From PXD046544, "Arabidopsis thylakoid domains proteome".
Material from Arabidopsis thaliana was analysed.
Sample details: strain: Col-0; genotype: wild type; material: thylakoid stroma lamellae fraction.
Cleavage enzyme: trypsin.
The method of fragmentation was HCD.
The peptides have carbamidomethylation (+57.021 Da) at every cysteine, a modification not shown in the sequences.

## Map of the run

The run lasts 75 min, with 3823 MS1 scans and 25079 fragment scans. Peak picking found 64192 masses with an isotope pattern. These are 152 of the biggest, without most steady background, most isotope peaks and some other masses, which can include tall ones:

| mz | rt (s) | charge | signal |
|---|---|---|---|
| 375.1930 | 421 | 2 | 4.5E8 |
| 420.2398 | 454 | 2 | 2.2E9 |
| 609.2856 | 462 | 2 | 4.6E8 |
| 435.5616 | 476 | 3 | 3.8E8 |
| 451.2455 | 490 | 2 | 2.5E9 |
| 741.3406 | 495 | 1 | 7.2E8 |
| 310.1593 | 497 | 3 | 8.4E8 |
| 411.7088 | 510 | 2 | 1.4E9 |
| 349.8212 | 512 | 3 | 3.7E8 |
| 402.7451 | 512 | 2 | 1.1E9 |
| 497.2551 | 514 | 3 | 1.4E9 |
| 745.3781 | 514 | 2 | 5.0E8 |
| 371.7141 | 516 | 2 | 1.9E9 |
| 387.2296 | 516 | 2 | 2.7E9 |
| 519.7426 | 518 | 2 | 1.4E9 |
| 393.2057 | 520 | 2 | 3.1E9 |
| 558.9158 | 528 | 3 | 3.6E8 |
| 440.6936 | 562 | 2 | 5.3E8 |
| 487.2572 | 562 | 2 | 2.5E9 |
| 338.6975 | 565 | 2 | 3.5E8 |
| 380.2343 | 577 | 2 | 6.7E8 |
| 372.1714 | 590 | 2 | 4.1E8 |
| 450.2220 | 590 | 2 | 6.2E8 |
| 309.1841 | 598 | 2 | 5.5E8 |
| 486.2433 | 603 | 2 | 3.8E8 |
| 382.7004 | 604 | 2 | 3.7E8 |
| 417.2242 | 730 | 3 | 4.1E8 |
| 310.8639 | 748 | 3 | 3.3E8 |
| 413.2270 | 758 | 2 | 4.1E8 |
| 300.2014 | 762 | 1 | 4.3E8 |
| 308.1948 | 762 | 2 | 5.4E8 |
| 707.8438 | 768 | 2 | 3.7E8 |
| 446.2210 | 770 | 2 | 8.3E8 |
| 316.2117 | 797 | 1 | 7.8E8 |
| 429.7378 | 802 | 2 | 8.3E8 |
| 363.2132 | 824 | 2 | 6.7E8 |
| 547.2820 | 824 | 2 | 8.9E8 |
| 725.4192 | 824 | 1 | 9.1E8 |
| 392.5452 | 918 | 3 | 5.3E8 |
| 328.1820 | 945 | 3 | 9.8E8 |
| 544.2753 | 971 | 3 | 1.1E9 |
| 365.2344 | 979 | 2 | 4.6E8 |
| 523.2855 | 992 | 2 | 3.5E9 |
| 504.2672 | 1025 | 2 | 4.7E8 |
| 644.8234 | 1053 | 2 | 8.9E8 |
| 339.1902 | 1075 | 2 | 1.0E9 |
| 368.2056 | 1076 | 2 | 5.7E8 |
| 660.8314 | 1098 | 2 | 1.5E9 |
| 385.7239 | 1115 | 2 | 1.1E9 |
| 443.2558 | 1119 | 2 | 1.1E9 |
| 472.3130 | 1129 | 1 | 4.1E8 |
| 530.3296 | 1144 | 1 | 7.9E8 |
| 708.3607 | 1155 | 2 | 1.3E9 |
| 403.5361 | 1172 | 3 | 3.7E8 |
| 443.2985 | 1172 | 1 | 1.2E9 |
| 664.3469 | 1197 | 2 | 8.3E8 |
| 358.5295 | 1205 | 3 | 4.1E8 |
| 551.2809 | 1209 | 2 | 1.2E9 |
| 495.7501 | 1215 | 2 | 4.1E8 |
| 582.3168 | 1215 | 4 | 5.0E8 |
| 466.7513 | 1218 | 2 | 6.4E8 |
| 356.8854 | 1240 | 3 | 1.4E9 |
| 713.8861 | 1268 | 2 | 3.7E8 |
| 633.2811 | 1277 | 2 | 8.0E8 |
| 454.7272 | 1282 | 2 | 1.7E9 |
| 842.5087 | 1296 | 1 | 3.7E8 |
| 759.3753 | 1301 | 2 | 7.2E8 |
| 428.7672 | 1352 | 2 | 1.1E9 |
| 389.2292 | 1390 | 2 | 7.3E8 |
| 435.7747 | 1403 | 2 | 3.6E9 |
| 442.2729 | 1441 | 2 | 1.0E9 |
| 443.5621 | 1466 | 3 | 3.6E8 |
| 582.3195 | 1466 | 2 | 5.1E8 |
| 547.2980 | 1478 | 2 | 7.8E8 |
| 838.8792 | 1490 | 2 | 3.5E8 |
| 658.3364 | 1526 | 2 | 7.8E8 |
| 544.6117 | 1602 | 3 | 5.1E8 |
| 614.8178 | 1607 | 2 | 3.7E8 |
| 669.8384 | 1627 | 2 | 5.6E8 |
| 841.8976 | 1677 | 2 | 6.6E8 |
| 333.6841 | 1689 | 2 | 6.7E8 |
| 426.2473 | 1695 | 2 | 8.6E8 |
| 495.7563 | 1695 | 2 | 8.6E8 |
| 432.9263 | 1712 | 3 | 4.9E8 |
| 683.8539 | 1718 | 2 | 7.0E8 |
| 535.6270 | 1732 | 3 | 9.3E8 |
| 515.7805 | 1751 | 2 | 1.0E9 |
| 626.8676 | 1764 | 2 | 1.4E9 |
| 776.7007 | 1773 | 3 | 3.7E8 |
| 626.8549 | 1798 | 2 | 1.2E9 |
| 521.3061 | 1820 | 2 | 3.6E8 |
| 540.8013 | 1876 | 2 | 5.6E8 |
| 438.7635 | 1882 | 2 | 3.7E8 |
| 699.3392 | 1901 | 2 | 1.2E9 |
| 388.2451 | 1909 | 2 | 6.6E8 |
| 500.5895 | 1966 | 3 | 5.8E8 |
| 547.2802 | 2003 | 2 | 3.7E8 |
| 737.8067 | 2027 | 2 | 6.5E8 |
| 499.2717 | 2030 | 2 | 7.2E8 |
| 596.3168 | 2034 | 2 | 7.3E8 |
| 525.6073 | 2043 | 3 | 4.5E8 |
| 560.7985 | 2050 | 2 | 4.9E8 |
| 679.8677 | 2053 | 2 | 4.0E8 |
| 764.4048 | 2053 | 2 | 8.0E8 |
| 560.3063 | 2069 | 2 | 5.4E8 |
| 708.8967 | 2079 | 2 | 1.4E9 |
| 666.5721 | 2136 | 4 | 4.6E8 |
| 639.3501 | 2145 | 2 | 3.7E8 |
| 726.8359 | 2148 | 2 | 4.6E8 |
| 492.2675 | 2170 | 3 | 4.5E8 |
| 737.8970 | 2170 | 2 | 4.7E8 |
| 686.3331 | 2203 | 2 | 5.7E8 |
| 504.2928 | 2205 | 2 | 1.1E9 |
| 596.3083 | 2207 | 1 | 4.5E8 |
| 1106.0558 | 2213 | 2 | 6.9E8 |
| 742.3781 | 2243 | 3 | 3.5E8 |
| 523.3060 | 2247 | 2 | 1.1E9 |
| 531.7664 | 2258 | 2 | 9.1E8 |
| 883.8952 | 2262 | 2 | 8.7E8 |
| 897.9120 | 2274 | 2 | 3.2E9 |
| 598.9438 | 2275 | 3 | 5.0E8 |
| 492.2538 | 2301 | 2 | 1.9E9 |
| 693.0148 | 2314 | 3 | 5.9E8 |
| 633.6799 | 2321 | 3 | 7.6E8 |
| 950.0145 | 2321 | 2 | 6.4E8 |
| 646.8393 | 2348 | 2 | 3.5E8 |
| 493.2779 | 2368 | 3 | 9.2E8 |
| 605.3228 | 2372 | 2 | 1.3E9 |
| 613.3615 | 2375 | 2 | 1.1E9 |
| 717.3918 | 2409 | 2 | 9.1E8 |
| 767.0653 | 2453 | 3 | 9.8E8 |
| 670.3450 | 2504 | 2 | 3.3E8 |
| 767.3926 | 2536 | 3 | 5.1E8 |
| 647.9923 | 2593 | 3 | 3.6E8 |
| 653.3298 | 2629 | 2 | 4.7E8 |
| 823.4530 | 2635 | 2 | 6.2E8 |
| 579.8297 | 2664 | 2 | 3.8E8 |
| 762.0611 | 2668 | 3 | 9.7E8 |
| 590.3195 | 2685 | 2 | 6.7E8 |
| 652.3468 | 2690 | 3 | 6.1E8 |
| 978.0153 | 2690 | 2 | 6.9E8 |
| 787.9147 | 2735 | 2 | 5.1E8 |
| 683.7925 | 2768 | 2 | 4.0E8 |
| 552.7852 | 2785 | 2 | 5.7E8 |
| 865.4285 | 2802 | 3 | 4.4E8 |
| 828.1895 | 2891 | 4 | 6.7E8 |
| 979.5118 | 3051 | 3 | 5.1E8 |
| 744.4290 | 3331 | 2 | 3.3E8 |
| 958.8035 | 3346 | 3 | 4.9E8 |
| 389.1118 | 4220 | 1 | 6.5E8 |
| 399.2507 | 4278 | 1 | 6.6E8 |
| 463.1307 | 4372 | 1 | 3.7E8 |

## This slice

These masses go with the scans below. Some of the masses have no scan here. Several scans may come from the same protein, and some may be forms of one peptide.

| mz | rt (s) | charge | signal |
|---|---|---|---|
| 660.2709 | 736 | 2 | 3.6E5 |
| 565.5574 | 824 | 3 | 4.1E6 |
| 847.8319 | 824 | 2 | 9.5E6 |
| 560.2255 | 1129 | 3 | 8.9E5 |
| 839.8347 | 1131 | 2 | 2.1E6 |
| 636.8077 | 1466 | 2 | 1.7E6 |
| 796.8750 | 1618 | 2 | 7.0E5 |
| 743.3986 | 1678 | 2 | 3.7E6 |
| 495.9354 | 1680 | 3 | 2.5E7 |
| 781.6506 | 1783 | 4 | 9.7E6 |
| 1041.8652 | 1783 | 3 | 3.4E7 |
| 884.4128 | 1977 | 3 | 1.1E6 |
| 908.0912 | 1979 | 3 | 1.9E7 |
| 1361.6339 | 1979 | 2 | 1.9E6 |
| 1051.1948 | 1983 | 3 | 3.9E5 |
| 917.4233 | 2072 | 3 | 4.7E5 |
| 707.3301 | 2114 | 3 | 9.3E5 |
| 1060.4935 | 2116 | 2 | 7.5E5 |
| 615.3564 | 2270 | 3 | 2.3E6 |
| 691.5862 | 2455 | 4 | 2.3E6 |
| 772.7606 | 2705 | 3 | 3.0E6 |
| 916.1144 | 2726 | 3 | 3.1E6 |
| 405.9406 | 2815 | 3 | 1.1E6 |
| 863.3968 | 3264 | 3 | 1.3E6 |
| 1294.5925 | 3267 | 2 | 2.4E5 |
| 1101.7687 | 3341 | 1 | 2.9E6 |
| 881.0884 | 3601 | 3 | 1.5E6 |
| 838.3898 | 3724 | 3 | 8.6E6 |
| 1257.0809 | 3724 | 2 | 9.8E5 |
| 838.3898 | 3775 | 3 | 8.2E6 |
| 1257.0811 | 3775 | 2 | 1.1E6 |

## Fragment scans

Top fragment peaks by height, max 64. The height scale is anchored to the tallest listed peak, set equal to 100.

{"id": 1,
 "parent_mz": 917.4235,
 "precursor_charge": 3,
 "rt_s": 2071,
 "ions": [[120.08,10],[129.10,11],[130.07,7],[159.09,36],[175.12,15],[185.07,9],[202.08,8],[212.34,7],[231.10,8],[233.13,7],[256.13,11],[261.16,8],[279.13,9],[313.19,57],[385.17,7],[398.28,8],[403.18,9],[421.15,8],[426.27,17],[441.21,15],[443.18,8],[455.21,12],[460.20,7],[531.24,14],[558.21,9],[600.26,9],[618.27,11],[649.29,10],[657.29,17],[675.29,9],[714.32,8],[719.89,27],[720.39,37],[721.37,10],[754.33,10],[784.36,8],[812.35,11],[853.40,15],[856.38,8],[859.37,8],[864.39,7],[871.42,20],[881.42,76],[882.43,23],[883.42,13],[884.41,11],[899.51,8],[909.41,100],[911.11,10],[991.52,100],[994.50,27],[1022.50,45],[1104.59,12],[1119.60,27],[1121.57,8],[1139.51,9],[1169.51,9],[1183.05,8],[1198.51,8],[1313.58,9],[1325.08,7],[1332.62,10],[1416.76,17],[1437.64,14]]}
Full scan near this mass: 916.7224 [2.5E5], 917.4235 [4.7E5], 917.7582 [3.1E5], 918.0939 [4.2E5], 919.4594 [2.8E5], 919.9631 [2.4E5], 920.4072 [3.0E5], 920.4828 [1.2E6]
ID: ATTEQSGPVGGDNVDSNVLPYCS[Formyl]INK
Match confidence: highly likely, 85%
Lower-ranked matches: something unlisted (less likely, 15%)
Source protein: PGR5-like protein 1A, chloroplastic (PGRL1A, Q8H112)
Peak assignments:
* 909.41 = y7
* 1022.50 = y8
* 871.42 = b9
* 657.29 = b7-H2O
* 853.40 = b9-H2O
* 1437.64 = y12
* 531.24 = b5
* 883.42 = y15++
* 455.21 = y7++
* 129.10 = y1-H2O
* 618.27 = b6
* 812.35 = y6
* 256.13 = b3-H2O
* 649.29 = y5
* 754.33 = b8-H2O
* 1313.58 = b14
* 403.18 = b4
* 675.29 = b7
* 600.26 = b6-H2O
* 261.16 = y2
* 1121.57 = y9
* 421.15 = internal PYC
* 385.17 = b4-H2O
* 460.20 = internal TTEQ

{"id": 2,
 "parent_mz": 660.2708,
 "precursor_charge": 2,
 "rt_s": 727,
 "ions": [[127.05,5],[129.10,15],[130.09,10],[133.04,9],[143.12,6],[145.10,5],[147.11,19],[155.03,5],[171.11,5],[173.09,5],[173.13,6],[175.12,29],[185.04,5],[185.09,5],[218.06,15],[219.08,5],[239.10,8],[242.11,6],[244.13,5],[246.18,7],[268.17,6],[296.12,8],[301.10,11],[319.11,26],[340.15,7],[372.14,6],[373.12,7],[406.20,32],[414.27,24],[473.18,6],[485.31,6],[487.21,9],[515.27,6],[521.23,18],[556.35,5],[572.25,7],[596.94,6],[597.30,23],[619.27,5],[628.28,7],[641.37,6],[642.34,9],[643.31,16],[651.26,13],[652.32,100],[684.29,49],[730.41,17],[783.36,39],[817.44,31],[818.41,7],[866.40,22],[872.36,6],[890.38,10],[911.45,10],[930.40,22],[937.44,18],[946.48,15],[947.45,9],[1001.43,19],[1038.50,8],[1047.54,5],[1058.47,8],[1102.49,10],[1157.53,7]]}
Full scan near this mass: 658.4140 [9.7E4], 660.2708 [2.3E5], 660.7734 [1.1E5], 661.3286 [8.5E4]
ID: CGTAM[Oxidation]VYDSGSR
Match confidence: almost certain, 99%
Source protein: PGR5-like protein 1A, chloroplastic (PGRL1A, Q8H112)
Peak assignments:
* 684.29 = y6
* 783.36 = y7
* 406.20 = y4
* 175.12 = y1
* 319.11 = b3
* 866.40 = y8-CH4SO
* 930.40 = y8
* 1001.43 = y9
* 521.23 = y5
* 937.44 = y9-CH4SO
* 218.06 = b2
* 301.10 = b3-H2O
* 1102.49 = y10
* 133.04 = a1
* 372.14 = b4-H2O
* 473.18 = b5-CH4SO

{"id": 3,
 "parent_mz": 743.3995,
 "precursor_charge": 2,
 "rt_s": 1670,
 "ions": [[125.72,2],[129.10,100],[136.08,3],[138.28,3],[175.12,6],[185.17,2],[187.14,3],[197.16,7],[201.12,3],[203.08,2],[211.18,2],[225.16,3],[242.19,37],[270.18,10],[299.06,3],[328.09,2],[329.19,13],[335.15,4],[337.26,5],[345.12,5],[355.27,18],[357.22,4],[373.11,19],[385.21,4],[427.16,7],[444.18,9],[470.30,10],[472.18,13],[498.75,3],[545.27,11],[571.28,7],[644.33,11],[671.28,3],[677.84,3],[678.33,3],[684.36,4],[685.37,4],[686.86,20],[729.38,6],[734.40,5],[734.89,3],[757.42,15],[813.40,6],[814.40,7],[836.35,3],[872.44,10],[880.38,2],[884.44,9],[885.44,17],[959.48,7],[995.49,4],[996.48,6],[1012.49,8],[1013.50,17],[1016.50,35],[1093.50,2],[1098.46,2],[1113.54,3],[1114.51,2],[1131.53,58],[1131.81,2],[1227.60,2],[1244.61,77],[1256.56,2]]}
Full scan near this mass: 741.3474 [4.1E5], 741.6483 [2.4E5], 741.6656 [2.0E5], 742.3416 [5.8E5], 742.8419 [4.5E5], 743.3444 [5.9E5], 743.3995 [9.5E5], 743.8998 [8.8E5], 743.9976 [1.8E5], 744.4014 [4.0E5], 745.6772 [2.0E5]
ID: LKIDGSDIVSEGPR
Match confidence: almost certain, 99%
Source protein: PGR5-like protein 1A, chloroplastic (PGRL1A, Q8H112)
Peak assignments:
* 1244.61 = y12
* 1131.53 = y11
* 242.19 = b2
* 1016.50 = y10
* 686.86 = y13++
* 355.27 = b3
* 757.42 = y7
* 329.19 = y3
* 644.33 = y6
* 545.27 = y5
* 872.44 = y8
* 470.30 = b4
* 959.48 = y9
* 175.12 = y1
* 729.38 = b7
* 337.26 = b3-H2O
* 357.22 = internal KID
* 225.16 = b2-NH3
* 734.89 = prec-NH3++
* 677.84 = y13-H2O++

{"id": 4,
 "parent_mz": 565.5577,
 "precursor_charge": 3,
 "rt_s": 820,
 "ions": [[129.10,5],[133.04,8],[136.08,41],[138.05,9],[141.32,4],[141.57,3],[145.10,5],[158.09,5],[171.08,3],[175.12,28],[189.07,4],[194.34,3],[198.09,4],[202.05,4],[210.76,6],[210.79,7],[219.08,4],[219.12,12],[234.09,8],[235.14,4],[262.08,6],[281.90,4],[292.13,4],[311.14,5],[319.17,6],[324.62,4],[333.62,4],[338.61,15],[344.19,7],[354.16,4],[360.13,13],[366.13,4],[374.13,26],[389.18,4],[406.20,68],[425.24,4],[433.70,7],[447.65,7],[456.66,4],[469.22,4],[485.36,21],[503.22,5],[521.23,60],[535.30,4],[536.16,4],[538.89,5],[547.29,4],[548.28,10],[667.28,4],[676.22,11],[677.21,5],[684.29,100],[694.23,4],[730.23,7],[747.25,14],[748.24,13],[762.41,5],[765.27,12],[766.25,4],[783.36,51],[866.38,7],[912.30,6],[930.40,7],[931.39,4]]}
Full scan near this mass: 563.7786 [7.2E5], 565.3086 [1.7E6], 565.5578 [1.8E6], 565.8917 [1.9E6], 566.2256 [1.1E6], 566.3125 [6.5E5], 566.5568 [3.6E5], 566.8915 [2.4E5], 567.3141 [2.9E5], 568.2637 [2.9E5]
Relative to scan 2, this peptide measures about 375.12 Da heavier. Recurring here: scan 2's y1, y4, y5, y6, y7 and y8. Moved by the same mass: that scan's b3 to 694.23 (b6 here).
ID: CTNCGTAM[Oxidation]VYDSGSR
Match confidence: almost certain, 99%
Source protein: PGR5-like protein 1A, chloroplastic (PGRL1A, Q8H112)
Peak assignments:
* 684.29 = y6
* 406.20 = y4
* 521.23 = y5
* 783.36 = y7
* 136.08 = Y immonium
* 175.12 = y1
* 747.25 = b7-H2O
* 748.24 = b7-NH3
* 765.27 = b7
* 676.22 = b6-H2O
* 133.04 = a1
* 234.09 = a2
* 930.40 = y8
* 319.17 = y3
* 262.08 = b2
* 912.30 = b8
* 503.22 = y5-H2O
* 158.09 = y1-NH3
* 219.08 = internal AM[Oxidation]
* 536.16 = b4
* 694.23 = b6
* 389.18 = y4-NH3
* 366.13 = internal YDS

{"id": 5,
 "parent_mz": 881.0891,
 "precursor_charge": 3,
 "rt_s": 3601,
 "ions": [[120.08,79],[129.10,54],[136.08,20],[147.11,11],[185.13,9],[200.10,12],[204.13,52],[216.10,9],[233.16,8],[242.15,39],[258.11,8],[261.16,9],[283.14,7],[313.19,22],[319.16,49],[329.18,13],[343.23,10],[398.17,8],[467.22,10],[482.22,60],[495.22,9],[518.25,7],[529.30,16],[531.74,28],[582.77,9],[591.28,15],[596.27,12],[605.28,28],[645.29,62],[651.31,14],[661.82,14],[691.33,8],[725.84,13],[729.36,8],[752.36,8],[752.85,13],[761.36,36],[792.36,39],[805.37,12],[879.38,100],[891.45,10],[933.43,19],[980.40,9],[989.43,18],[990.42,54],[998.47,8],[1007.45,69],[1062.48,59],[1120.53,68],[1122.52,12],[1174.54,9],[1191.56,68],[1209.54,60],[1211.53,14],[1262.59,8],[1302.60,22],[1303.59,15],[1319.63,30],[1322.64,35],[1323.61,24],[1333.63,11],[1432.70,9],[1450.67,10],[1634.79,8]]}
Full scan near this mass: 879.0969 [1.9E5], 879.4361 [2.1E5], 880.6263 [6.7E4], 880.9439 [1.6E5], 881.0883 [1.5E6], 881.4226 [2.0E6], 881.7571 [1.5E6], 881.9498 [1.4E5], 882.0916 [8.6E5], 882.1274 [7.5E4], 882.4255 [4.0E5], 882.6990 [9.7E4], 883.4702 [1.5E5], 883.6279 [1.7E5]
ID: KTIGEM[Oxidation]EQEFLQALQSFYYDGK
Match confidence: almost certain, 99%
Source protein: PGR5-like protein 1A, chloroplastic (PGRL1A, Q8H112)
Peak assignments:
* 879.38 = y7
* 120.08 = F immonium
* 1007.45 = y8
* 1120.53 = y9
* 1191.56 = y10
* 645.29 = y5
* 482.22 = y4
* 1209.54 = b10
* 1062.48 = b9
* 990.42 = y8-NH3
* 129.10 = y1-H2O
* 204.13 = y2
* 319.16 = y3
* 792.36 = y6
* 242.15 = internal LQ
* 761.36 = b13++
* 1322.64 = b11
* 1319.63 = y11
* 531.74 = b9++
* 605.28 = b10++
* 1302.60 = y11-NH3
* 313.19 = internal LQA
* 136.08 = Y immonium
* 933.43 = b8
* 989.43 = y8-H2O
* 529.30 = b5
* 651.31 = y11-H2O++
* 661.82 = b11++
* 725.84 = b12++
* 752.85 = b13-NH3++
* 329.18 = internal LQS
* 200.10 = internal QA
* 596.27 = b10-H2O++
* 805.37 = b7
* 147.11 = y1
* 1450.67 = b12
* 343.23 = b3
* 467.22 = b8++
* 216.10 = internal QS
* 1432.70 = y12
* 185.13 = internal AL
* 1174.54 = y10-NH3
* 261.16 = internal FL
* 495.22 = y8-H2O++
* 998.47 = b9-CH4SO
* 752.36 = b13-H2O++
* 258.11 = internal EQ
* 233.16 = internal FL-CO
* 1634.79 = b14
* 398.17 = internal SFY

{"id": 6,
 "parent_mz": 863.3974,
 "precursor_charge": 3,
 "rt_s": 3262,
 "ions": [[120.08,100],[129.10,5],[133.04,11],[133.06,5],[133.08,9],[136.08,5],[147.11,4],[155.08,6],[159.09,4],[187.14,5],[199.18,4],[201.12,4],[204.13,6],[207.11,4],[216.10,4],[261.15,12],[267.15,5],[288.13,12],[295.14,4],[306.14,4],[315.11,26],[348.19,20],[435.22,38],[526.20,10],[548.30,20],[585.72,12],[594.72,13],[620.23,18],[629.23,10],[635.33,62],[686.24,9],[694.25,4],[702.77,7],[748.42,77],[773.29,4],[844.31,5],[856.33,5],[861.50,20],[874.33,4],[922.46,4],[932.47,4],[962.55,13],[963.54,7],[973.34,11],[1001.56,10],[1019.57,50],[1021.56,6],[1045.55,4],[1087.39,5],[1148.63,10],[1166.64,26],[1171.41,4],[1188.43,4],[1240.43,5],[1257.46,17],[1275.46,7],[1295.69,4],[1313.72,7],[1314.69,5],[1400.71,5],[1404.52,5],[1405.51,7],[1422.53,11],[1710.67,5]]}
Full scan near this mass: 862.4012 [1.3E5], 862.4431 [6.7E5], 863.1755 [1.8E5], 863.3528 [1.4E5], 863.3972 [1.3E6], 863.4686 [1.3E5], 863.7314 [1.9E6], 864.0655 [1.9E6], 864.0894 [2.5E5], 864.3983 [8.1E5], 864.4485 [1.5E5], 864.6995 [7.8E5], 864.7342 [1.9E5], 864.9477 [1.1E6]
ID: GPCPNCGTENTSFFGTILSISSGGK
Match confidence: almost certain, 99%
Source protein: PGR5-like protein 1A, chloroplastic (PGRL1A, Q8H112)
Peak assignments:
* 120.08 = F immonium
* 748.42 = y8
* 635.33 = y7
* 1019.57 = y11
* 435.22 = y5
* 315.11 = b3
* 1166.64 = y12
* 548.30 = y6
* 348.19 = y4
* 861.50 = y9
* 1257.46 = b12-H2O
* 962.55 = y10
* 261.15 = y3
* 288.13 = internal FGT-H2O
* 973.34 = b9
* 133.04 = C(cam) immonium
* 1422.53 = b13
* 1148.63 = y12-H2O
* 1001.56 = y11-H2O
* 526.20 = b5
* 686.24 = b6
* 1275.46 = b12
* 1405.51 = b13-NH3
* 155.08 = b2
* 204.13 = y2
* 1404.52 = b13-H2O
* 1710.67 = b16-NH3
* 1087.39 = b10
* 267.15 = internal FF-CO
* 844.31 = b8
* 129.10 = y1-H2O
* 295.14 = internal FF
* 306.14 = internal FGT
* 1171.41 = b11-NH3
* 1295.69 = y13-H2O
* 201.12 = internal LS
* 216.10 = internal NT
* 147.11 = y1
* 1188.43 = b11

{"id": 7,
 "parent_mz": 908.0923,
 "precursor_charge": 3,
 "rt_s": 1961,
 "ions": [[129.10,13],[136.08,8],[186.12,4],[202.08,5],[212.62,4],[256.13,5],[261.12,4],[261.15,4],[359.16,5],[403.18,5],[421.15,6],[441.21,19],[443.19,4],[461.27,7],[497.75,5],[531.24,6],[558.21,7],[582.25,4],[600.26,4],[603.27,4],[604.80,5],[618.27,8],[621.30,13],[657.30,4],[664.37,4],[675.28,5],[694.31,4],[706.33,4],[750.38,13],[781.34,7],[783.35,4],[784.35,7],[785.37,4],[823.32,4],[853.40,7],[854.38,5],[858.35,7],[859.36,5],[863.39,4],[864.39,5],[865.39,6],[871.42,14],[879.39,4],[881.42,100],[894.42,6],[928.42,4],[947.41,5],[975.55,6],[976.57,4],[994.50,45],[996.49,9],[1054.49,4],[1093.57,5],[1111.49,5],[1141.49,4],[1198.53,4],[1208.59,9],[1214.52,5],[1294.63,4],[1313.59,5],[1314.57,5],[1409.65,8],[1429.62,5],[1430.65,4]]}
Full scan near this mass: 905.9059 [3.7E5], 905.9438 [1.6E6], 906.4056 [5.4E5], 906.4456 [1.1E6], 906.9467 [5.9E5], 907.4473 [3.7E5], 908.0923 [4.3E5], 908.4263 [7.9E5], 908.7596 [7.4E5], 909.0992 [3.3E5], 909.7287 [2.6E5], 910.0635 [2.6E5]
Relative to scan 1, this peptide measures about 27.99 Da lighter. The peaks in common include scan 1's b4, b5, b6, b7, b9, b14 and y2. Moved by the same mass, divided by the ion's charge: scan 1's y5 to 621.30, y6 to 784.35, y7 to 881.42, y7++ to 441.21, y8 to 994.50.
ID: ATTEQSGPVGGDNVDSNVLPYCSINK
Match confidence: almost certain, 99%
Source protein: PGR5-like protein 1A, chloroplastic (PGRL1A, Q8H112)
Peak assignments:
* 881.42 = y7
* 994.50 = y8
* 441.21 = y7++
* 871.42 = b9
* 621.30 = y5
* 129.10 = y1-H2O
* 136.08 = Y immonium
* 1409.65 = y12
* 618.27 = b6
* 784.35 = y6
* 461.27 = y4
* 853.40 = b9-H2O
* 531.24 = b5
* 421.15 = internal PYC
* 497.75 = y8++
* 1313.59 = b14
* 202.08 = internal SN
* 854.38 = b9-NH3
* 1214.52 = b13
* 675.28 = b7
* 403.18 = b4
* 359.16 = internal TEQ
* 864.39 = y7-NH3
* 256.13 = b3-H2O
* 1093.57 = y9
* 600.26 = b6-H2O
* 261.12 = internal PY
* 928.42 = b10
* 261.15 = y2
* 1294.63 = y11
* 863.39 = y7-H2O

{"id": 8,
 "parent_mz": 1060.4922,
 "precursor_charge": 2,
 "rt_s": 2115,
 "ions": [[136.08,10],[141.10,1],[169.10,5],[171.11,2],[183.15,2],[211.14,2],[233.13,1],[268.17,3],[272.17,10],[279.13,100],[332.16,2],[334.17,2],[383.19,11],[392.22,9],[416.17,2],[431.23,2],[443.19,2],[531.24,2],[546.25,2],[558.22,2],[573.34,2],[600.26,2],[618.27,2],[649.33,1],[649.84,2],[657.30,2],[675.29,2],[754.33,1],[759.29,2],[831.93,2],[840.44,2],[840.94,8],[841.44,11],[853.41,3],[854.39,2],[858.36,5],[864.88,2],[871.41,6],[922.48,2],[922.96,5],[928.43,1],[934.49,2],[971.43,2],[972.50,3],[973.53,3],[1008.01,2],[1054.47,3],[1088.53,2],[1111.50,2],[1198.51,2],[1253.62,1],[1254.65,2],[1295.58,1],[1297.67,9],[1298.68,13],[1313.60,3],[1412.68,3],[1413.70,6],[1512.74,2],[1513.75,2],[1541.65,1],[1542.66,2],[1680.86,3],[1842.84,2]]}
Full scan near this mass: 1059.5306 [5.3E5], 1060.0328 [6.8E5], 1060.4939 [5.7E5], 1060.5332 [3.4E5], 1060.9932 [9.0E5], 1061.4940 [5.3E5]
Compared with scan 7, the neutral mass is about 602.29 Da lighter. Shared peaks include that scan's b5, b6, b7, b9, b10 and b14. Moved by the same mass: that scan's y7 to 279.13 (y2 here), y8 to 392.22 (y3 here).
ID: ATTEQSGPVGGDNVDSNVLPY
Match confidence: highly likely, 90%
Source protein: PGR5-like protein 1A, chloroplastic (PGRL1A, Q8H112)
Peak assignments:
* 279.13 = y2
* 136.08 = Y immonium
* 392.22 = y3
* 871.41 = b9
* 853.41 = b9-H2O
* 1313.60 = b14
* 618.27 = b6
* 531.24 = b5
* 416.17 = internal NVDS
* 854.39 = b9-NH3
* 211.14 = internal LP
* 675.29 = b7
* 600.26 = b6-H2O
* 183.15 = internal LP-CO
* 754.33 = b8-H2O
* 928.43 = b10
* 1295.58 = b14-H2O

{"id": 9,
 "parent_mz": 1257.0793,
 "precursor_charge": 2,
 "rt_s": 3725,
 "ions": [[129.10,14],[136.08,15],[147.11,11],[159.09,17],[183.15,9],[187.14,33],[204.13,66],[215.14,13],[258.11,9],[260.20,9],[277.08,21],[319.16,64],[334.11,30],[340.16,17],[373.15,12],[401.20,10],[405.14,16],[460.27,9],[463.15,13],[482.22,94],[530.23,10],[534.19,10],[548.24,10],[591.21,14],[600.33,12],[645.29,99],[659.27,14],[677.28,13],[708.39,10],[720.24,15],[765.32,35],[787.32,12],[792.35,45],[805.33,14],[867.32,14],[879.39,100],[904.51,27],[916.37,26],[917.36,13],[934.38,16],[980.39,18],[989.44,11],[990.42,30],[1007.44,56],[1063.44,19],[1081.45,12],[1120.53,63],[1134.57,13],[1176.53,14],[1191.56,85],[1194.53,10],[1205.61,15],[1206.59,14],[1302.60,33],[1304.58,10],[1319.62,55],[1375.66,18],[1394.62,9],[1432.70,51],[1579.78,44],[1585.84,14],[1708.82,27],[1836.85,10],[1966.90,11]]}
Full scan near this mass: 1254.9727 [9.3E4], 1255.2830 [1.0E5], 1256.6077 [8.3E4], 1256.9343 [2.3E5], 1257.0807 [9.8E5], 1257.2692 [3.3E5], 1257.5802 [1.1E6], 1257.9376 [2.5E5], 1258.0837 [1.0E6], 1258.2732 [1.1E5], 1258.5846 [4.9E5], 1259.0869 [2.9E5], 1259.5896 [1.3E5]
Compared with scan 5, this peptide measures about 128.10 Da lighter. The peaks in common include that scan's y5, y6, y7, y8, y9, y10, y11 and y12. Moved by the same mass: scan 5's b3 to 215.14 (b2 here), b5 to 401.20 (b4 here), b7 to 677.28 (b6 here), b8 to 805.33 (b7 here), b9 to 934.38 (b8 here).
ID: TIGEM[Oxidation]EQEFLQALQSFYYDGK
Match confidence: almost certain, 99%
Source protein: PGR5-like protein 1A, chloroplastic (PGRL1A, Q8H112)
Peak assignments:
* 879.39 = y7
* 645.29 = y5
* 482.22 = y4
* 1191.56 = y10
* 204.13 = y2
* 319.16 = y3
* 1120.53 = y9
* 1007.44 = y8
* 1319.62 = y11
* 1432.70 = y12
* 792.35 = y6
* 1579.78 = y13
* 187.14 = a2
* 1302.60 = y11-NH3
* 334.11 = internal GEM[Oxidation]
* 990.42 = y8-NH3
* 1708.82 = y14
* 916.37 = b8-H2O
* 277.08 = internal EM[Oxidation]
* 1063.44 = b9-H2O
* 934.38 = b8
* 136.08 = Y immonium
* 659.27 = b6-H2O
* 1176.53 = b10-H2O
* 805.33 = b7
* 129.10 = y1-H2O
* 677.28 = b6
* 463.15 = internal GEM[Oxidation]E
* 215.14 = b2
* 787.32 = b7-H2O
* 1081.45 = b9
* 147.11 = y1
* 989.44 = y8-H2O
* 548.24 = b5
* 401.20 = b4
* 534.19 = internal EM[Oxidation]EQ
* 1304.58 = b11-H2O
* 530.23 = b5-H2O
* 1194.53 = b10
* 258.11 = internal EQ

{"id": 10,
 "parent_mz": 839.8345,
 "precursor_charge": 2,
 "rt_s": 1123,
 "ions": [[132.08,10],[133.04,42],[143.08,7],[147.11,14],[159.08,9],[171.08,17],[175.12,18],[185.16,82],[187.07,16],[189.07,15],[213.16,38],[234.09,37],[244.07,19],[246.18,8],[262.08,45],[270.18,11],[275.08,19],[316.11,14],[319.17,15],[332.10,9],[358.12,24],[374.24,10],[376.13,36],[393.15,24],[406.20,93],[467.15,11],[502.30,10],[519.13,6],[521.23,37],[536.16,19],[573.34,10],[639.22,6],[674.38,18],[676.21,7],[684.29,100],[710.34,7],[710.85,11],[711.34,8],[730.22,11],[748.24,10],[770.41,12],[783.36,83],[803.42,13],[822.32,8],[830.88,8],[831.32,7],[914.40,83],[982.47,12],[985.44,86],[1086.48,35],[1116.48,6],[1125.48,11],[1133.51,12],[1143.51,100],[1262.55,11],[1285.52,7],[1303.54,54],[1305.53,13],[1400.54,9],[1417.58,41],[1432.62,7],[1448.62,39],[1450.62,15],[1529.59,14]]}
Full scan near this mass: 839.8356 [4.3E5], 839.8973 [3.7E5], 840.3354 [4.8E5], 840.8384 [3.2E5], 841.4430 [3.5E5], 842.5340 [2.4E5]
Relative to scan 4, this peptide measures about 16.00 Da lighter. The peaks in common include scan 4's b2, b4, y1, y3, y4, y5, y6 and y7. Moved by the same mass: that scan's y8 to 914.40.
ID: CTNCGTAMVYDSGSR
Match confidence: almost certain, 99%
Source protein: PGR5-like protein 1A, chloroplastic (PGRL1A, Q8H112)
Peak assignments:
* 1143.51 = y11
* 684.29 = y6
* 406.20 = y4
* 985.44 = y9
* 914.40 = y8
* 783.36 = y7
* 1303.54 = y12
* 262.08 = b2
* 133.04 = a1
* 1417.58 = y13
* 521.23 = y5
* 234.09 = a2
* 376.13 = b3
* 1086.48 = y10
* 358.12 = b3-H2O
* 275.08 = internal NC
* 244.07 = b2-H2O
* 536.16 = b4
* 175.12 = y1
* 319.17 = y3
* 748.24 = b7-NH3
* 332.10 = internal NCG
* 1400.54 = y13-NH3
* 159.08 = internal GT
* 676.21 = b6-H2O
* 831.32 = prec-NH3++
* 1285.52 = y12-H2O
* 519.13 = b4-NH3

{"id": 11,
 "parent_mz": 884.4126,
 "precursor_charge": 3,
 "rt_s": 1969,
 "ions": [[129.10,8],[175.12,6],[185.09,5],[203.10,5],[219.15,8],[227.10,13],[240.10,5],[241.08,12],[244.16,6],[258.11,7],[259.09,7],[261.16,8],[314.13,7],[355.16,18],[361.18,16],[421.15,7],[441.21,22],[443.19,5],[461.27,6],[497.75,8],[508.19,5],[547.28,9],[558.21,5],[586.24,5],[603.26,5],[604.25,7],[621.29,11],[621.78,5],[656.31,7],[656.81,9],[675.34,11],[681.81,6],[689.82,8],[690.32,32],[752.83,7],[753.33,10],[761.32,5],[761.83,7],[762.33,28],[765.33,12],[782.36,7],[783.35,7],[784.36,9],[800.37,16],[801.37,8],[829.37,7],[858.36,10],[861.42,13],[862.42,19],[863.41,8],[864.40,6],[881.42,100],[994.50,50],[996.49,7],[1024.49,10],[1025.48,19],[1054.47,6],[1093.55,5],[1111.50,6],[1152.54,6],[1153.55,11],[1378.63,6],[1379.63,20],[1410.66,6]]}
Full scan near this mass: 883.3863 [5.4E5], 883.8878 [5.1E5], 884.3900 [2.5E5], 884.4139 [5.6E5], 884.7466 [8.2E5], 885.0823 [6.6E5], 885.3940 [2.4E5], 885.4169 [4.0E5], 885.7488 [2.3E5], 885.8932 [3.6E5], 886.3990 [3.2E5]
Relative to scan 7, this peptide measures about 71.04 Da lighter. Shared peaks include scan 7's y4, y5, y6, y7, y7++, y8, y8++ and y9. Moved by the same mass: that scan's b7 to 604.25 (b6 here), b9 to 800.37 (b8 here).
ID: TTEQSGPVGGDNVDSNVLPYCSINK
Match confidence: highly likely, 90%
Source protein: PGR5-like protein 1A, chloroplastic (PGRL1A, Q8H112)
Peak assignments:
* 881.42 = y7
* 994.50 = y8
* 441.21 = y7++
* 800.37 = b8
* 621.29 = y5
* 1024.49 = y19++
* 784.36 = y6
* 129.10 = y1-H2O
* 261.16 = y2
* 863.41 = y7-H2O
* 497.75 = y8++
* 604.25 = b6
* 314.13 = b3-H2O
* 783.35 = b8-NH3
* 258.11 = internal EQ
* 421.15 = internal PYC
* 782.36 = b8-H2O
* 461.27 = y4
* 1093.55 = y9
* 185.09 = b2-H2O
* 586.24 = b6-H2O
* 240.10 = internal EQ-H2O
* 508.19 = internal PYCS
* 203.10 = b2

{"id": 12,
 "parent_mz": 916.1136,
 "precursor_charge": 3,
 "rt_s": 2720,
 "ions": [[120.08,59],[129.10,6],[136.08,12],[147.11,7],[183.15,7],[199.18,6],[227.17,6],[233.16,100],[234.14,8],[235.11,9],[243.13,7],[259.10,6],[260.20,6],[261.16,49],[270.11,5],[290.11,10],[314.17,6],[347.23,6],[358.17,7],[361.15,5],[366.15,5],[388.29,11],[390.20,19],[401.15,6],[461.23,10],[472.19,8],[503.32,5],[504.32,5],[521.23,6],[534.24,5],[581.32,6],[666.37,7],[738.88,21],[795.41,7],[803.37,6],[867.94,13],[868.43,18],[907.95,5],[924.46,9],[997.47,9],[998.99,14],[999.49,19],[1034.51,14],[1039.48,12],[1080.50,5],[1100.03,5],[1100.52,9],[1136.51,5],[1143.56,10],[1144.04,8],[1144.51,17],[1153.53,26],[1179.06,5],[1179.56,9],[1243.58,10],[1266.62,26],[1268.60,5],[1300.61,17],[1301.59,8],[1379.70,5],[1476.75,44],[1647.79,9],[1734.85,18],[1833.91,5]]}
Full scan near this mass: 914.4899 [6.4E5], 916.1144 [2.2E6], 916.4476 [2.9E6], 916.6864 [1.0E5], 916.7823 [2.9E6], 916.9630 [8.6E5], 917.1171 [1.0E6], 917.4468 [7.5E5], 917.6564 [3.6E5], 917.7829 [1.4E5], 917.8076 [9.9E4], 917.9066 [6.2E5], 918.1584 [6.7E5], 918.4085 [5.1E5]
ID: FLEASMAYVSGNPILNDEEYDKLK
Match confidence: almost certain, 99%
Source protein: PGR5-like protein 1A, chloroplastic (PGRL1A, Q8H112)
Peak assignments:
* 233.16 = a2
* 120.08 = F immonium
* 261.16 = b2
* 1476.75 = y12
* 1266.62 = y10
* 1153.53 = y9
* 738.88 = y12++
* 390.20 = b3
* 999.49 = y17++ M+1
* 868.43 = y15++ M+1
* 1734.85 = y15
* 1300.61 = b23++
* 1034.51 = y18++
* 998.99 = y17++
* 867.94 = y15++
* 1039.48 = y8
* 136.08 = Y immonium
* 388.29 = y3
* 290.11 = internal ASM
* 1143.56 = y20++
* 1243.58 = y22++
* 461.23 = b4
* 1647.79 = y14
* 924.46 = y7
* 1179.56 = y21++ M+1
* 235.11 = internal AY
* 358.17 = internal VSGN
* 243.13 = internal LE
* 666.37 = y5
* 795.41 = y6
* 147.11 = y1
* 259.10 = internal SGN
* 129.10 = y1-H2O
* 199.18 = internal IL-CO
* 314.17 = internal LEA
* 227.17 = internal IL
* 260.20 = y2
* 1100.03 = y19++
* 1833.91 = y16
* 1379.70 = y11
* 1179.06 = y21++
* 366.15 = internal MAY
* 503.32 = y4
* 1136.51 = y9-NH3

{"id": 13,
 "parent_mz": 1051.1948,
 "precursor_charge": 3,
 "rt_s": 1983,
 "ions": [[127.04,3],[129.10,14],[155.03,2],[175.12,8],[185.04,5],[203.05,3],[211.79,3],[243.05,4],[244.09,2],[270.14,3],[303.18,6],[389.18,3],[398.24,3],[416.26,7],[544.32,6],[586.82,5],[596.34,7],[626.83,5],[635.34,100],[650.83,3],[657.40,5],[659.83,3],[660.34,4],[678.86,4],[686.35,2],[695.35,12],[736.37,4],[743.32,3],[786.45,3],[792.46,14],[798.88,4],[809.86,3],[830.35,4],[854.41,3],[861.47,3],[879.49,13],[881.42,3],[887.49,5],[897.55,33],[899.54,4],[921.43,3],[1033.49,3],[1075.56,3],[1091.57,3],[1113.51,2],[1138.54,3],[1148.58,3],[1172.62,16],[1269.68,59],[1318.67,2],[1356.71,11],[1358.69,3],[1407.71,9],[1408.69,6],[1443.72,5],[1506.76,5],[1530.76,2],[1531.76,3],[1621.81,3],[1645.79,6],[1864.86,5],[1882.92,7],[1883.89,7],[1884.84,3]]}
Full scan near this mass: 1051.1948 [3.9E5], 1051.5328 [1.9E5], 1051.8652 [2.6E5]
ID: [Formyl]-QLKPTPVSPDGSTAVDSSSPPSTTELQIQR
Match confidence: highly likely, 90%
Source protein: AT3g61870/F21F14_40 (F21F14.40, Q9M277)
Peak assignments:
* 635.34 = y11++
* 1269.68 = y11
* 1172.62 = y10
* 792.46 = b7
* 879.49 = b8
* 695.35 = b14-H2O++
* 1356.71 = y12
* 1407.71 = b14
* 175.12 = y1
* 1882.92 = b19
* 596.34 = b5
* 416.26 = y3
* 544.32 = y4
* 303.18 = y2
* 1645.79 = y15
* 657.40 = y5
* 887.49 = y7
* 1864.86 = b19-H2O
* 1506.76 = b15
* 626.83 = y11-NH3++
* 586.82 = y10++
* 660.34 = b13-H2O++ M+1
* 678.86 = y12++
* 1531.76 = y14 M+1
* 659.83 = b13-H2O++
* 398.24 = b3
* 270.14 = b2
* 1091.57 = b10
* 1075.56 = y9
* 1148.58 = b11
* 861.47 = b8-H2O
* 786.45 = y6
* 1621.81 = b16
* 1318.67 = b13-H2O
* 1530.76 = y14

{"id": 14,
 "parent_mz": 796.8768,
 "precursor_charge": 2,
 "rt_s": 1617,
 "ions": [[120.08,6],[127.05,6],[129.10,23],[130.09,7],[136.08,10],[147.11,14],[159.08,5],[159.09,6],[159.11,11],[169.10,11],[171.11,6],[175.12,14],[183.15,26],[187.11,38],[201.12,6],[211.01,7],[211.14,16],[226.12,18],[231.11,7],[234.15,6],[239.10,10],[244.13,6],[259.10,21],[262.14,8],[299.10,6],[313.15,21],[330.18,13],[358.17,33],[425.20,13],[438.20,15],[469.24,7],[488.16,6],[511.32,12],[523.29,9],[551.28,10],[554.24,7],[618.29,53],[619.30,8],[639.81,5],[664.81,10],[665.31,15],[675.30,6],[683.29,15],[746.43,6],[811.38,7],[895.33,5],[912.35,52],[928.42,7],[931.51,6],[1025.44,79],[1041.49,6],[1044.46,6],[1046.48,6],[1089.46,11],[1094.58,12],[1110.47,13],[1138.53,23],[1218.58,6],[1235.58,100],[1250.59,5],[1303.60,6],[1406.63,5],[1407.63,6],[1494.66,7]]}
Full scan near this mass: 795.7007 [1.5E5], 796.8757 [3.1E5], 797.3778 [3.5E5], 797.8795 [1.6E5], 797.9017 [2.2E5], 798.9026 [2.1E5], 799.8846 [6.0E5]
ID: VSGNPILNDEEYDK
Match confidence: almost certain, 99%
Source protein: PGR5-like protein 1A, chloroplastic (PGRL1A, Q8H112)
Peak assignments:
* 1235.58 = y10
* 1025.44 = y8
* 618.29 = y10++
* 912.35 = y7
* 187.11 = b2
* 358.17 = b4
* 183.15 = internal PI-CO
* 129.10 = y1-H2O
* 1138.53 = y9
* 259.10 = internal SGN
* 226.12 = b3-H2O
* 211.14 = internal PI
* 683.29 = y5
* 438.20 = b5-NH3
* 147.11 = y1
* 425.20 = y3
* 330.18 = a4
* 159.11 = a2
* 169.10 = b2-H2O
* 136.08 = Y immonium
* 551.28 = b6-NH3
* 262.14 = y2
* 554.24 = y4
* 130.09 = y1-NH3
* 1407.63 = y12 M+1
* 244.13 = b3
* 488.16 = internal NDEE
* 895.33 = y7-NH3
* 1406.63 = y12

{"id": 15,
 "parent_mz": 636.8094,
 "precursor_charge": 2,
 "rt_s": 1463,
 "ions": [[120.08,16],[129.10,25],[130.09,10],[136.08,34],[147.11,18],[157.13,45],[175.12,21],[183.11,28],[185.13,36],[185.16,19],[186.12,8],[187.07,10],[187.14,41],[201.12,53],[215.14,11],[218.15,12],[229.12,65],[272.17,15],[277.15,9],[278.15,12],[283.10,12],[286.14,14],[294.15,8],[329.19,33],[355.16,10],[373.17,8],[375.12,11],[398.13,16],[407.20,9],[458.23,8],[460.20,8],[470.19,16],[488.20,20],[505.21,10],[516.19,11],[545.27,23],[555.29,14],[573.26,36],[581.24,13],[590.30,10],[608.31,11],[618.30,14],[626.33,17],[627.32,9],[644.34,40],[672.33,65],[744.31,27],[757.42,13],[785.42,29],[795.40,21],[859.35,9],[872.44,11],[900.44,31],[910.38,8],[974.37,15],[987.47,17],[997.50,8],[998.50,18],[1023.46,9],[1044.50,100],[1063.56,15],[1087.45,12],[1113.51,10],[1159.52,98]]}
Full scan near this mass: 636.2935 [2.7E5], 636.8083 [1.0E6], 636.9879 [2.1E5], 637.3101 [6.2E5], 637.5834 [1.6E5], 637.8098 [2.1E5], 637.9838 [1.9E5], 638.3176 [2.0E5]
ID: IDGSDIVS[Formyl]EGPR
Match confidence: highly likely, 90%
Source protein: PGR5-like protein 1A, chloroplastic (PGRL1A, Q8H112)
Peak assignments:
* 1044.50 = y10
* 1159.52 = y11
* 229.12 = b2
* 672.33 = y6
* 201.12 = a2
* 573.26 = y5
* 329.19 = y3
* 900.44 = y8
* 785.42 = y7
* 175.12 = y1
* 488.20 = b5
* 987.47 = y9
* 470.19 = b5-H2O
* 272.17 = y2
* 286.14 = b3
* 375.12 = internal DGSD
* 355.16 = b4-H2O
* 187.07 = internal EG
* 458.23 = y4
* 373.17 = b4

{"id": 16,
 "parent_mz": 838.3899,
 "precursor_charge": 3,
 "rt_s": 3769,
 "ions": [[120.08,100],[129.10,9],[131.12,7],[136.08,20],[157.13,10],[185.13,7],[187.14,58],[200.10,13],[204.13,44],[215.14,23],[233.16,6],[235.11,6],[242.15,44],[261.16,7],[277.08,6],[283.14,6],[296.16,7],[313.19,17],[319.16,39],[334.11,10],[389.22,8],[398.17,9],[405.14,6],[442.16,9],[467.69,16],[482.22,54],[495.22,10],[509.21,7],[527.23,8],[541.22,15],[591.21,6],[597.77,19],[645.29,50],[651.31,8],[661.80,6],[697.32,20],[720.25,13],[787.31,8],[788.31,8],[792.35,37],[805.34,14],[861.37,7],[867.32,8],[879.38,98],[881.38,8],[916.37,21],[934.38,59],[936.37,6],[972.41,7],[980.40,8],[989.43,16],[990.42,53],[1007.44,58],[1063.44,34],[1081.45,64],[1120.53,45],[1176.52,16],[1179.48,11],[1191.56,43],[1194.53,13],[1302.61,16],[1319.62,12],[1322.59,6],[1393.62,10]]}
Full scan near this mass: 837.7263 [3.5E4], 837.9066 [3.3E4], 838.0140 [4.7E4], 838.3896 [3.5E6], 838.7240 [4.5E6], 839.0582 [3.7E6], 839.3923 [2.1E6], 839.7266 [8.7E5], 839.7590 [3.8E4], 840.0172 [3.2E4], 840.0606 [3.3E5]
Same neutral mass as scan 9, at another charge. The peaks in common include scan 9's y4, y5, y6, y7, y8, y9, y10 and y11.
ID: TIGEM[Oxidation]EQEFLQALQSFYYDGK
Match confidence: almost certain, 99%
Source protein: PGR5-like protein 1A, chloroplastic (PGRL1A, Q8H112)
Peak assignments:
* 120.08 = F immonium
* 879.38 = y7
* 1081.45 = b9
* 934.38 = b8
* 1007.44 = y8
* 187.14 = a2
* 482.22 = y4
* 990.42 = y8-NH3
* 645.29 = y5
* 1120.53 = y9
* 204.13 = y2
* 242.15 = internal LQ
* 1191.56 = y10
* 319.16 = y3
* 792.35 = y6
* 1063.44 = b9-H2O
* 215.14 = b2
* 916.37 = b8-H2O
* 136.08 = Y immonium
* 313.19 = internal LQA
* 989.43 = y8-H2O
* 1176.52 = b10-H2O
* 1302.61 = y11-NH3
* 805.34 = b7
* 200.10 = internal QA
* 1194.53 = b10
* 1319.62 = y11
* 157.13 = internal AL-CO
* 495.22 = y8-H2O++
* 1393.62 = b12
* 334.11 = internal GEM[Oxidation]
* 398.17 = internal SFY
* 442.16 = internal YYD
* 129.10 = y1-H2O
* 389.22 = internal FLQ
* 788.31 = b7-NH3
* 651.31 = y11-H2O++
* 261.16 = internal FL
* 185.13 = internal AL
* 861.37 = y7-H2O
* 405.14 = internal M[Oxidation]EQ
* 1322.59 = b11
* 235.11 = internal SF
* 277.08 = internal EM[Oxidation]
* 233.16 = internal FL-CO

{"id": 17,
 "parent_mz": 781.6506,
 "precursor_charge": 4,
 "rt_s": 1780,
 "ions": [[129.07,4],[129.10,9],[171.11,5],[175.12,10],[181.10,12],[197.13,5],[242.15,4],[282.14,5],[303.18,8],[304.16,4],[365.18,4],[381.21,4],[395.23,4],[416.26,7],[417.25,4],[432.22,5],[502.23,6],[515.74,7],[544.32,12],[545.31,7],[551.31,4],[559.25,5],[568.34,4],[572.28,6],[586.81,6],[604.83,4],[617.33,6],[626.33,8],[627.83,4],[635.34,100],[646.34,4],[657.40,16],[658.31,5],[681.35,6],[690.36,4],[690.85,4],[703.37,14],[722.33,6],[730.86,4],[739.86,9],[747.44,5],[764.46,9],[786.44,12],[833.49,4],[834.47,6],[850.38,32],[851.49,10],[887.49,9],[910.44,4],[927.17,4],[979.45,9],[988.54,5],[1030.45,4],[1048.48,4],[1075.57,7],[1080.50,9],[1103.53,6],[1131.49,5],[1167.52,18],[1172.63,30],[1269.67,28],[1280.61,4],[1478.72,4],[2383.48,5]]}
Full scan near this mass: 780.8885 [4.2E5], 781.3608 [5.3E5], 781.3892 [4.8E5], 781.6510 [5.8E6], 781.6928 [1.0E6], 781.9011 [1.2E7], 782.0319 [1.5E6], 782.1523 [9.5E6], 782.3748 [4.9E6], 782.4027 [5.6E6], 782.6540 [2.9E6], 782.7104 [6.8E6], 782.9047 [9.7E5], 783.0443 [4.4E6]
Relative to scan 13, this peptide measures about 27.99 Da lighter. Shared peaks include scan 13's y5, y6, y7, y9, y10, y10++, y11 and y11++. Shifted by that mass: that scan's b2 to 242.15, b5 to 568.34, b7 to 764.46, b8 to 851.49.
ID: QLKPTPVSPDGSTAVDSSSPPSTTELQIQR
Match confidence: almost certain, 99%
Source protein: AT3g61870/F21F14_40 (F21F14.40, Q9M277)
Peak assignments:
* 635.34 = y11++
* 1172.63 = y10
* 1269.67 = y11
* 657.40 = y5
* 544.32 = y4
* 786.44 = y6
* 175.12 = y1
* 851.49 = b8
* 887.49 = y7
* 764.46 = b7
* 303.18 = y2
* 626.33 = y11-H2O++
* 416.26 = y3
* 1075.57 = y9
* 586.81 = y10++
* 681.35 = b14-H2O++
* 834.47 = b8-NH3
* 988.54 = y8
* 747.44 = b7-NH3
* 282.14 = internal SPP
* 171.11 = internal AV
* 197.13 = internal PV
* 568.34 = b5
* 242.15 = b2
* 690.36 = b14++
* 833.49 = b8-H2O
* 551.31 = b5-NH3
* 381.21 = internal PVSP
* 395.23 = internal PTPV

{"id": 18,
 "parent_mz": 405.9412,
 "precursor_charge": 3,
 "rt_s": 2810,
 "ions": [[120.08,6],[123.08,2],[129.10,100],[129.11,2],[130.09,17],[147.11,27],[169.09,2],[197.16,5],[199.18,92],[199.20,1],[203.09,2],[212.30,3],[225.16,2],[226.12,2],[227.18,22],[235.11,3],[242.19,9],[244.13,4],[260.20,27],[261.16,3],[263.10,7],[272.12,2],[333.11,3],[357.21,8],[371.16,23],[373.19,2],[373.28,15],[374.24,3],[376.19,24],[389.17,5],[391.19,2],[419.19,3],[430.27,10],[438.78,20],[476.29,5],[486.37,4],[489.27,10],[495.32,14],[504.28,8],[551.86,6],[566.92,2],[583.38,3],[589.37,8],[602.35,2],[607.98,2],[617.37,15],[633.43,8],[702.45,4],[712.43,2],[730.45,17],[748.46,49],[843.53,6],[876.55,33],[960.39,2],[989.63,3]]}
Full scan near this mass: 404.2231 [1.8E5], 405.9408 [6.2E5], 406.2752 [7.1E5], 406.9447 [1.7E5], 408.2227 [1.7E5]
ID: LIIKDFLILK
Match confidence: more likely than not, 70%
Lower-ranked matches: LILKDFLILK (less likely, 25%)
Mass alone cannot separate the I and L versions.
Source protein: PGR5-like protein 1A, chloroplastic (PGRL1A, Q8H112) (or a close relative)
Peak assignments for the leading candidate:
* 129.10 = y1-H2O
* 199.18 = a2
* 748.46 = y6
* 876.55 = y7
* 260.20 = y2
* 147.11 = y1
* 376.19 = internal DFL
* 227.18 = b2
* 438.78 = y7++
* 130.09 = y1-NH3
* 730.45 = b6
* 373.28 = y3
* 495.32 = y8++
* 430.27 = y7-NH3++
* 489.27 = internal DFLI
* 242.19 = y2-H2O
* 504.28 = internal IKDF
* 633.43 = y5
* 357.21 = b6-NH3++
* 263.10 = internal DF
* 120.08 = F immonium
* 843.53 = b7
* 551.86 = y9++
* 244.13 = internal KD
* 702.45 = a6
* 486.37 = y4
* 261.16 = internal FL
* 583.38 = b5
* 235.11 = internal DF-CO
* 989.63 = y8
* 712.43 = b6-H2O
* 391.19 = internal KDF

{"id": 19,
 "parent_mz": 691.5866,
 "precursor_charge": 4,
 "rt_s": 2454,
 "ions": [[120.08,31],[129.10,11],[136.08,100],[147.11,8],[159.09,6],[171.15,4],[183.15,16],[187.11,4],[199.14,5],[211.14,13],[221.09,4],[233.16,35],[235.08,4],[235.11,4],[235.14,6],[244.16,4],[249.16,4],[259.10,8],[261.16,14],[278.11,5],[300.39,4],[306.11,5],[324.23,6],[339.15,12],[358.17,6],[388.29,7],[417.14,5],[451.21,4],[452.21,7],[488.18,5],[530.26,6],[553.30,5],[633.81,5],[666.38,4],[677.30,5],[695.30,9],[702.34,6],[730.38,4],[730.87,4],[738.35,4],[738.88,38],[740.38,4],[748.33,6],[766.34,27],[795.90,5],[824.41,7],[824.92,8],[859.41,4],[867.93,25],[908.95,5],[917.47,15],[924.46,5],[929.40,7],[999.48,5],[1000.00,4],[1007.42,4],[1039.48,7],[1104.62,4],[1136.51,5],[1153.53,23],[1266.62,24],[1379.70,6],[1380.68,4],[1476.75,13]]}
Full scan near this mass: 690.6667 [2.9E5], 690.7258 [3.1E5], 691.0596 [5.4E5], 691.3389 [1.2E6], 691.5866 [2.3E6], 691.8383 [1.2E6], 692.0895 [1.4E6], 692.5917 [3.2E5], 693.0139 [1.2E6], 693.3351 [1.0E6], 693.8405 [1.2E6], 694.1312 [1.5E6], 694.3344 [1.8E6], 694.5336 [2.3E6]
ID: FLEASM[Oxidation]AYVSGNPILNDEEYDKLK selected as M+1
Match confidence: almost certain, 99%
Source protein: PGR5-like protein 1A, chloroplastic (PGRL1A, Q8H112)
Peak assignments:
* 136.08 = Y immonium
* 738.88 = y12++
* 233.16 = a2
* 120.08 = F immonium
* 766.34 = b7
* 867.93 = y15++
* 1266.62 = y10
* 1153.53 = y9
* 183.15 = internal PI-CO
* 917.47 = y16++
* 261.16 = b2
* 1476.75 = y12
* 211.14 = internal PI
* 129.10 = y1-H2O
* 695.30 = b6
* 259.10 = internal SGN
* 147.11 = y1
* 388.29 = y3
* 824.41 = y14++
* 929.40 = b8
* 1039.48 = y8
* 358.17 = internal VSGN
* 748.33 = b7-H2O
* 1379.70 = y11
* 702.34 = b7-CH4SO
* 530.26 = b5-H2O
* 324.23 = internal PIL
* 795.90 = y13++
* 306.11 = internal ASM[Oxidation]
* 908.95 = y16-NH3++
* 1136.51 = y9-NH3
* 924.46 = y7
* 677.30 = b6-H2O
* 633.81 = y10++
* 235.11 = internal AY
* 187.11 = internal VS
* 859.41 = y15-NH3++
* 730.38 = y12-NH3++
* 235.08 = internal SM[Oxidation]
* 666.38 = y5
* 738.35 = a7

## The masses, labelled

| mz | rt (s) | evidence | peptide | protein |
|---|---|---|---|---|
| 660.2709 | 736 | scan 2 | CGTAM[Oxidation]VYDSGSR | PGRL1A |
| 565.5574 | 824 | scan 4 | CTNCGTAM[Oxidation]VYDSGSR | PGRL1A |
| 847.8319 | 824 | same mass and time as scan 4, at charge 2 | CTNCGTAM[Oxidation]VYDSGSR | PGRL1A |
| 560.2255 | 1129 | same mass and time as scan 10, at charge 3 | CTNCGTAMVYDSGSR | PGRL1A |
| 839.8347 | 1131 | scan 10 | CTNCGTAMVYDSGSR | PGRL1A |
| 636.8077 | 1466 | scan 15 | IDGSDIVS[Formyl]EGPR | PGRL1A |
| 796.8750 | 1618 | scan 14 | VSGNPILNDEEYDK | PGRL1A |
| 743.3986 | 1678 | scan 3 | LKIDGSDIVSEGPR | PGRL1A |
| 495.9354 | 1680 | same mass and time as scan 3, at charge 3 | LKIDGSDIVSEGPR | PGRL1A |
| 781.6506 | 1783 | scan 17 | QLKPTPVSPDGSTAVDSSSPPSTTELQIQR | F21F14.40 |
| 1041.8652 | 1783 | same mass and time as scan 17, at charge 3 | QLKPTPVSPDGSTAVDSSSPPSTTELQIQR | F21F14.40 |
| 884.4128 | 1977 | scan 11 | TTEQSGPVGGDNVDSNVLPYCSINK | PGRL1A |
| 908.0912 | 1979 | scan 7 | ATTEQSGPVGGDNVDSNVLPYCSINK | PGRL1A |
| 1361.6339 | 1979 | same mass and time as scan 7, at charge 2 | ATTEQSGPVGGDNVDSNVLPYCSINK | PGRL1A |
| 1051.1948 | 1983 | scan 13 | [Formyl]-QLKPTPVSPDGSTAVDSSSPPSTTELQIQR | F21F14.40 |
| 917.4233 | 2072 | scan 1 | ATTEQSGPVGGDNVDSNVLPYCS[Formyl]INK | PGRL1A |
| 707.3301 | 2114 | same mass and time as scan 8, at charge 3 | ATTEQSGPVGGDNVDSNVLPY | PGRL1A |
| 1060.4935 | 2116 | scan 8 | ATTEQSGPVGGDNVDSNVLPY | PGRL1A |
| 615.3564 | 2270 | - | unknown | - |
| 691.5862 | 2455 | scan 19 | FLEASM[Oxidation]AYVSGNPILNDEEYDKLK selected as M+1 | PGRL1A |
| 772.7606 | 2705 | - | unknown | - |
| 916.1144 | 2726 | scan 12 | FLEASMAYVSGNPILNDEEYDKLK | PGRL1A |
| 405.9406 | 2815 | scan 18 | LIIKDFLILK (I or L uncertain) | PGRL1A (or a close relative) |
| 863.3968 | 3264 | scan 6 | GPCPNCGTENTSFFGTILSISSGGK | PGRL1A |
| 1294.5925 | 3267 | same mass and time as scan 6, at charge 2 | GPCPNCGTENTSFFGTILSISSGGK | PGRL1A |
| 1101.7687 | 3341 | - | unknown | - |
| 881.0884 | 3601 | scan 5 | KTIGEM[Oxidation]EQEFLQALQSFYYDGK | PGRL1A |
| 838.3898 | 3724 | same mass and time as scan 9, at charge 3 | TIGEM[Oxidation]EQEFLQALQSFYYDGK | PGRL1A |
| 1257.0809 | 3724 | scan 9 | TIGEM[Oxidation]EQEFLQALQSFYYDGK | PGRL1A |
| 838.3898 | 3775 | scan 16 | TIGEM[Oxidation]EQEFLQALQSFYYDGK | PGRL1A |
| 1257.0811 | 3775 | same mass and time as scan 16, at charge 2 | TIGEM[Oxidation]EQEFLQALQSFYYDGK | PGRL1A |

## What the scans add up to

- Scans 1, 2, 3, 4, 5, 6, 7, 8, 9, 10, 11, 12, 14, 15, 16, 18 and 19: 13 peptides of PGR5-like protein 1A, chloroplastic (PGRL1A, Q8H112). These scans cover residues 61-86, 90-111, 143-166, 169-182, 260-294 and 300-314 of its 324 residues. 1 of the peptides could also come from a close relative.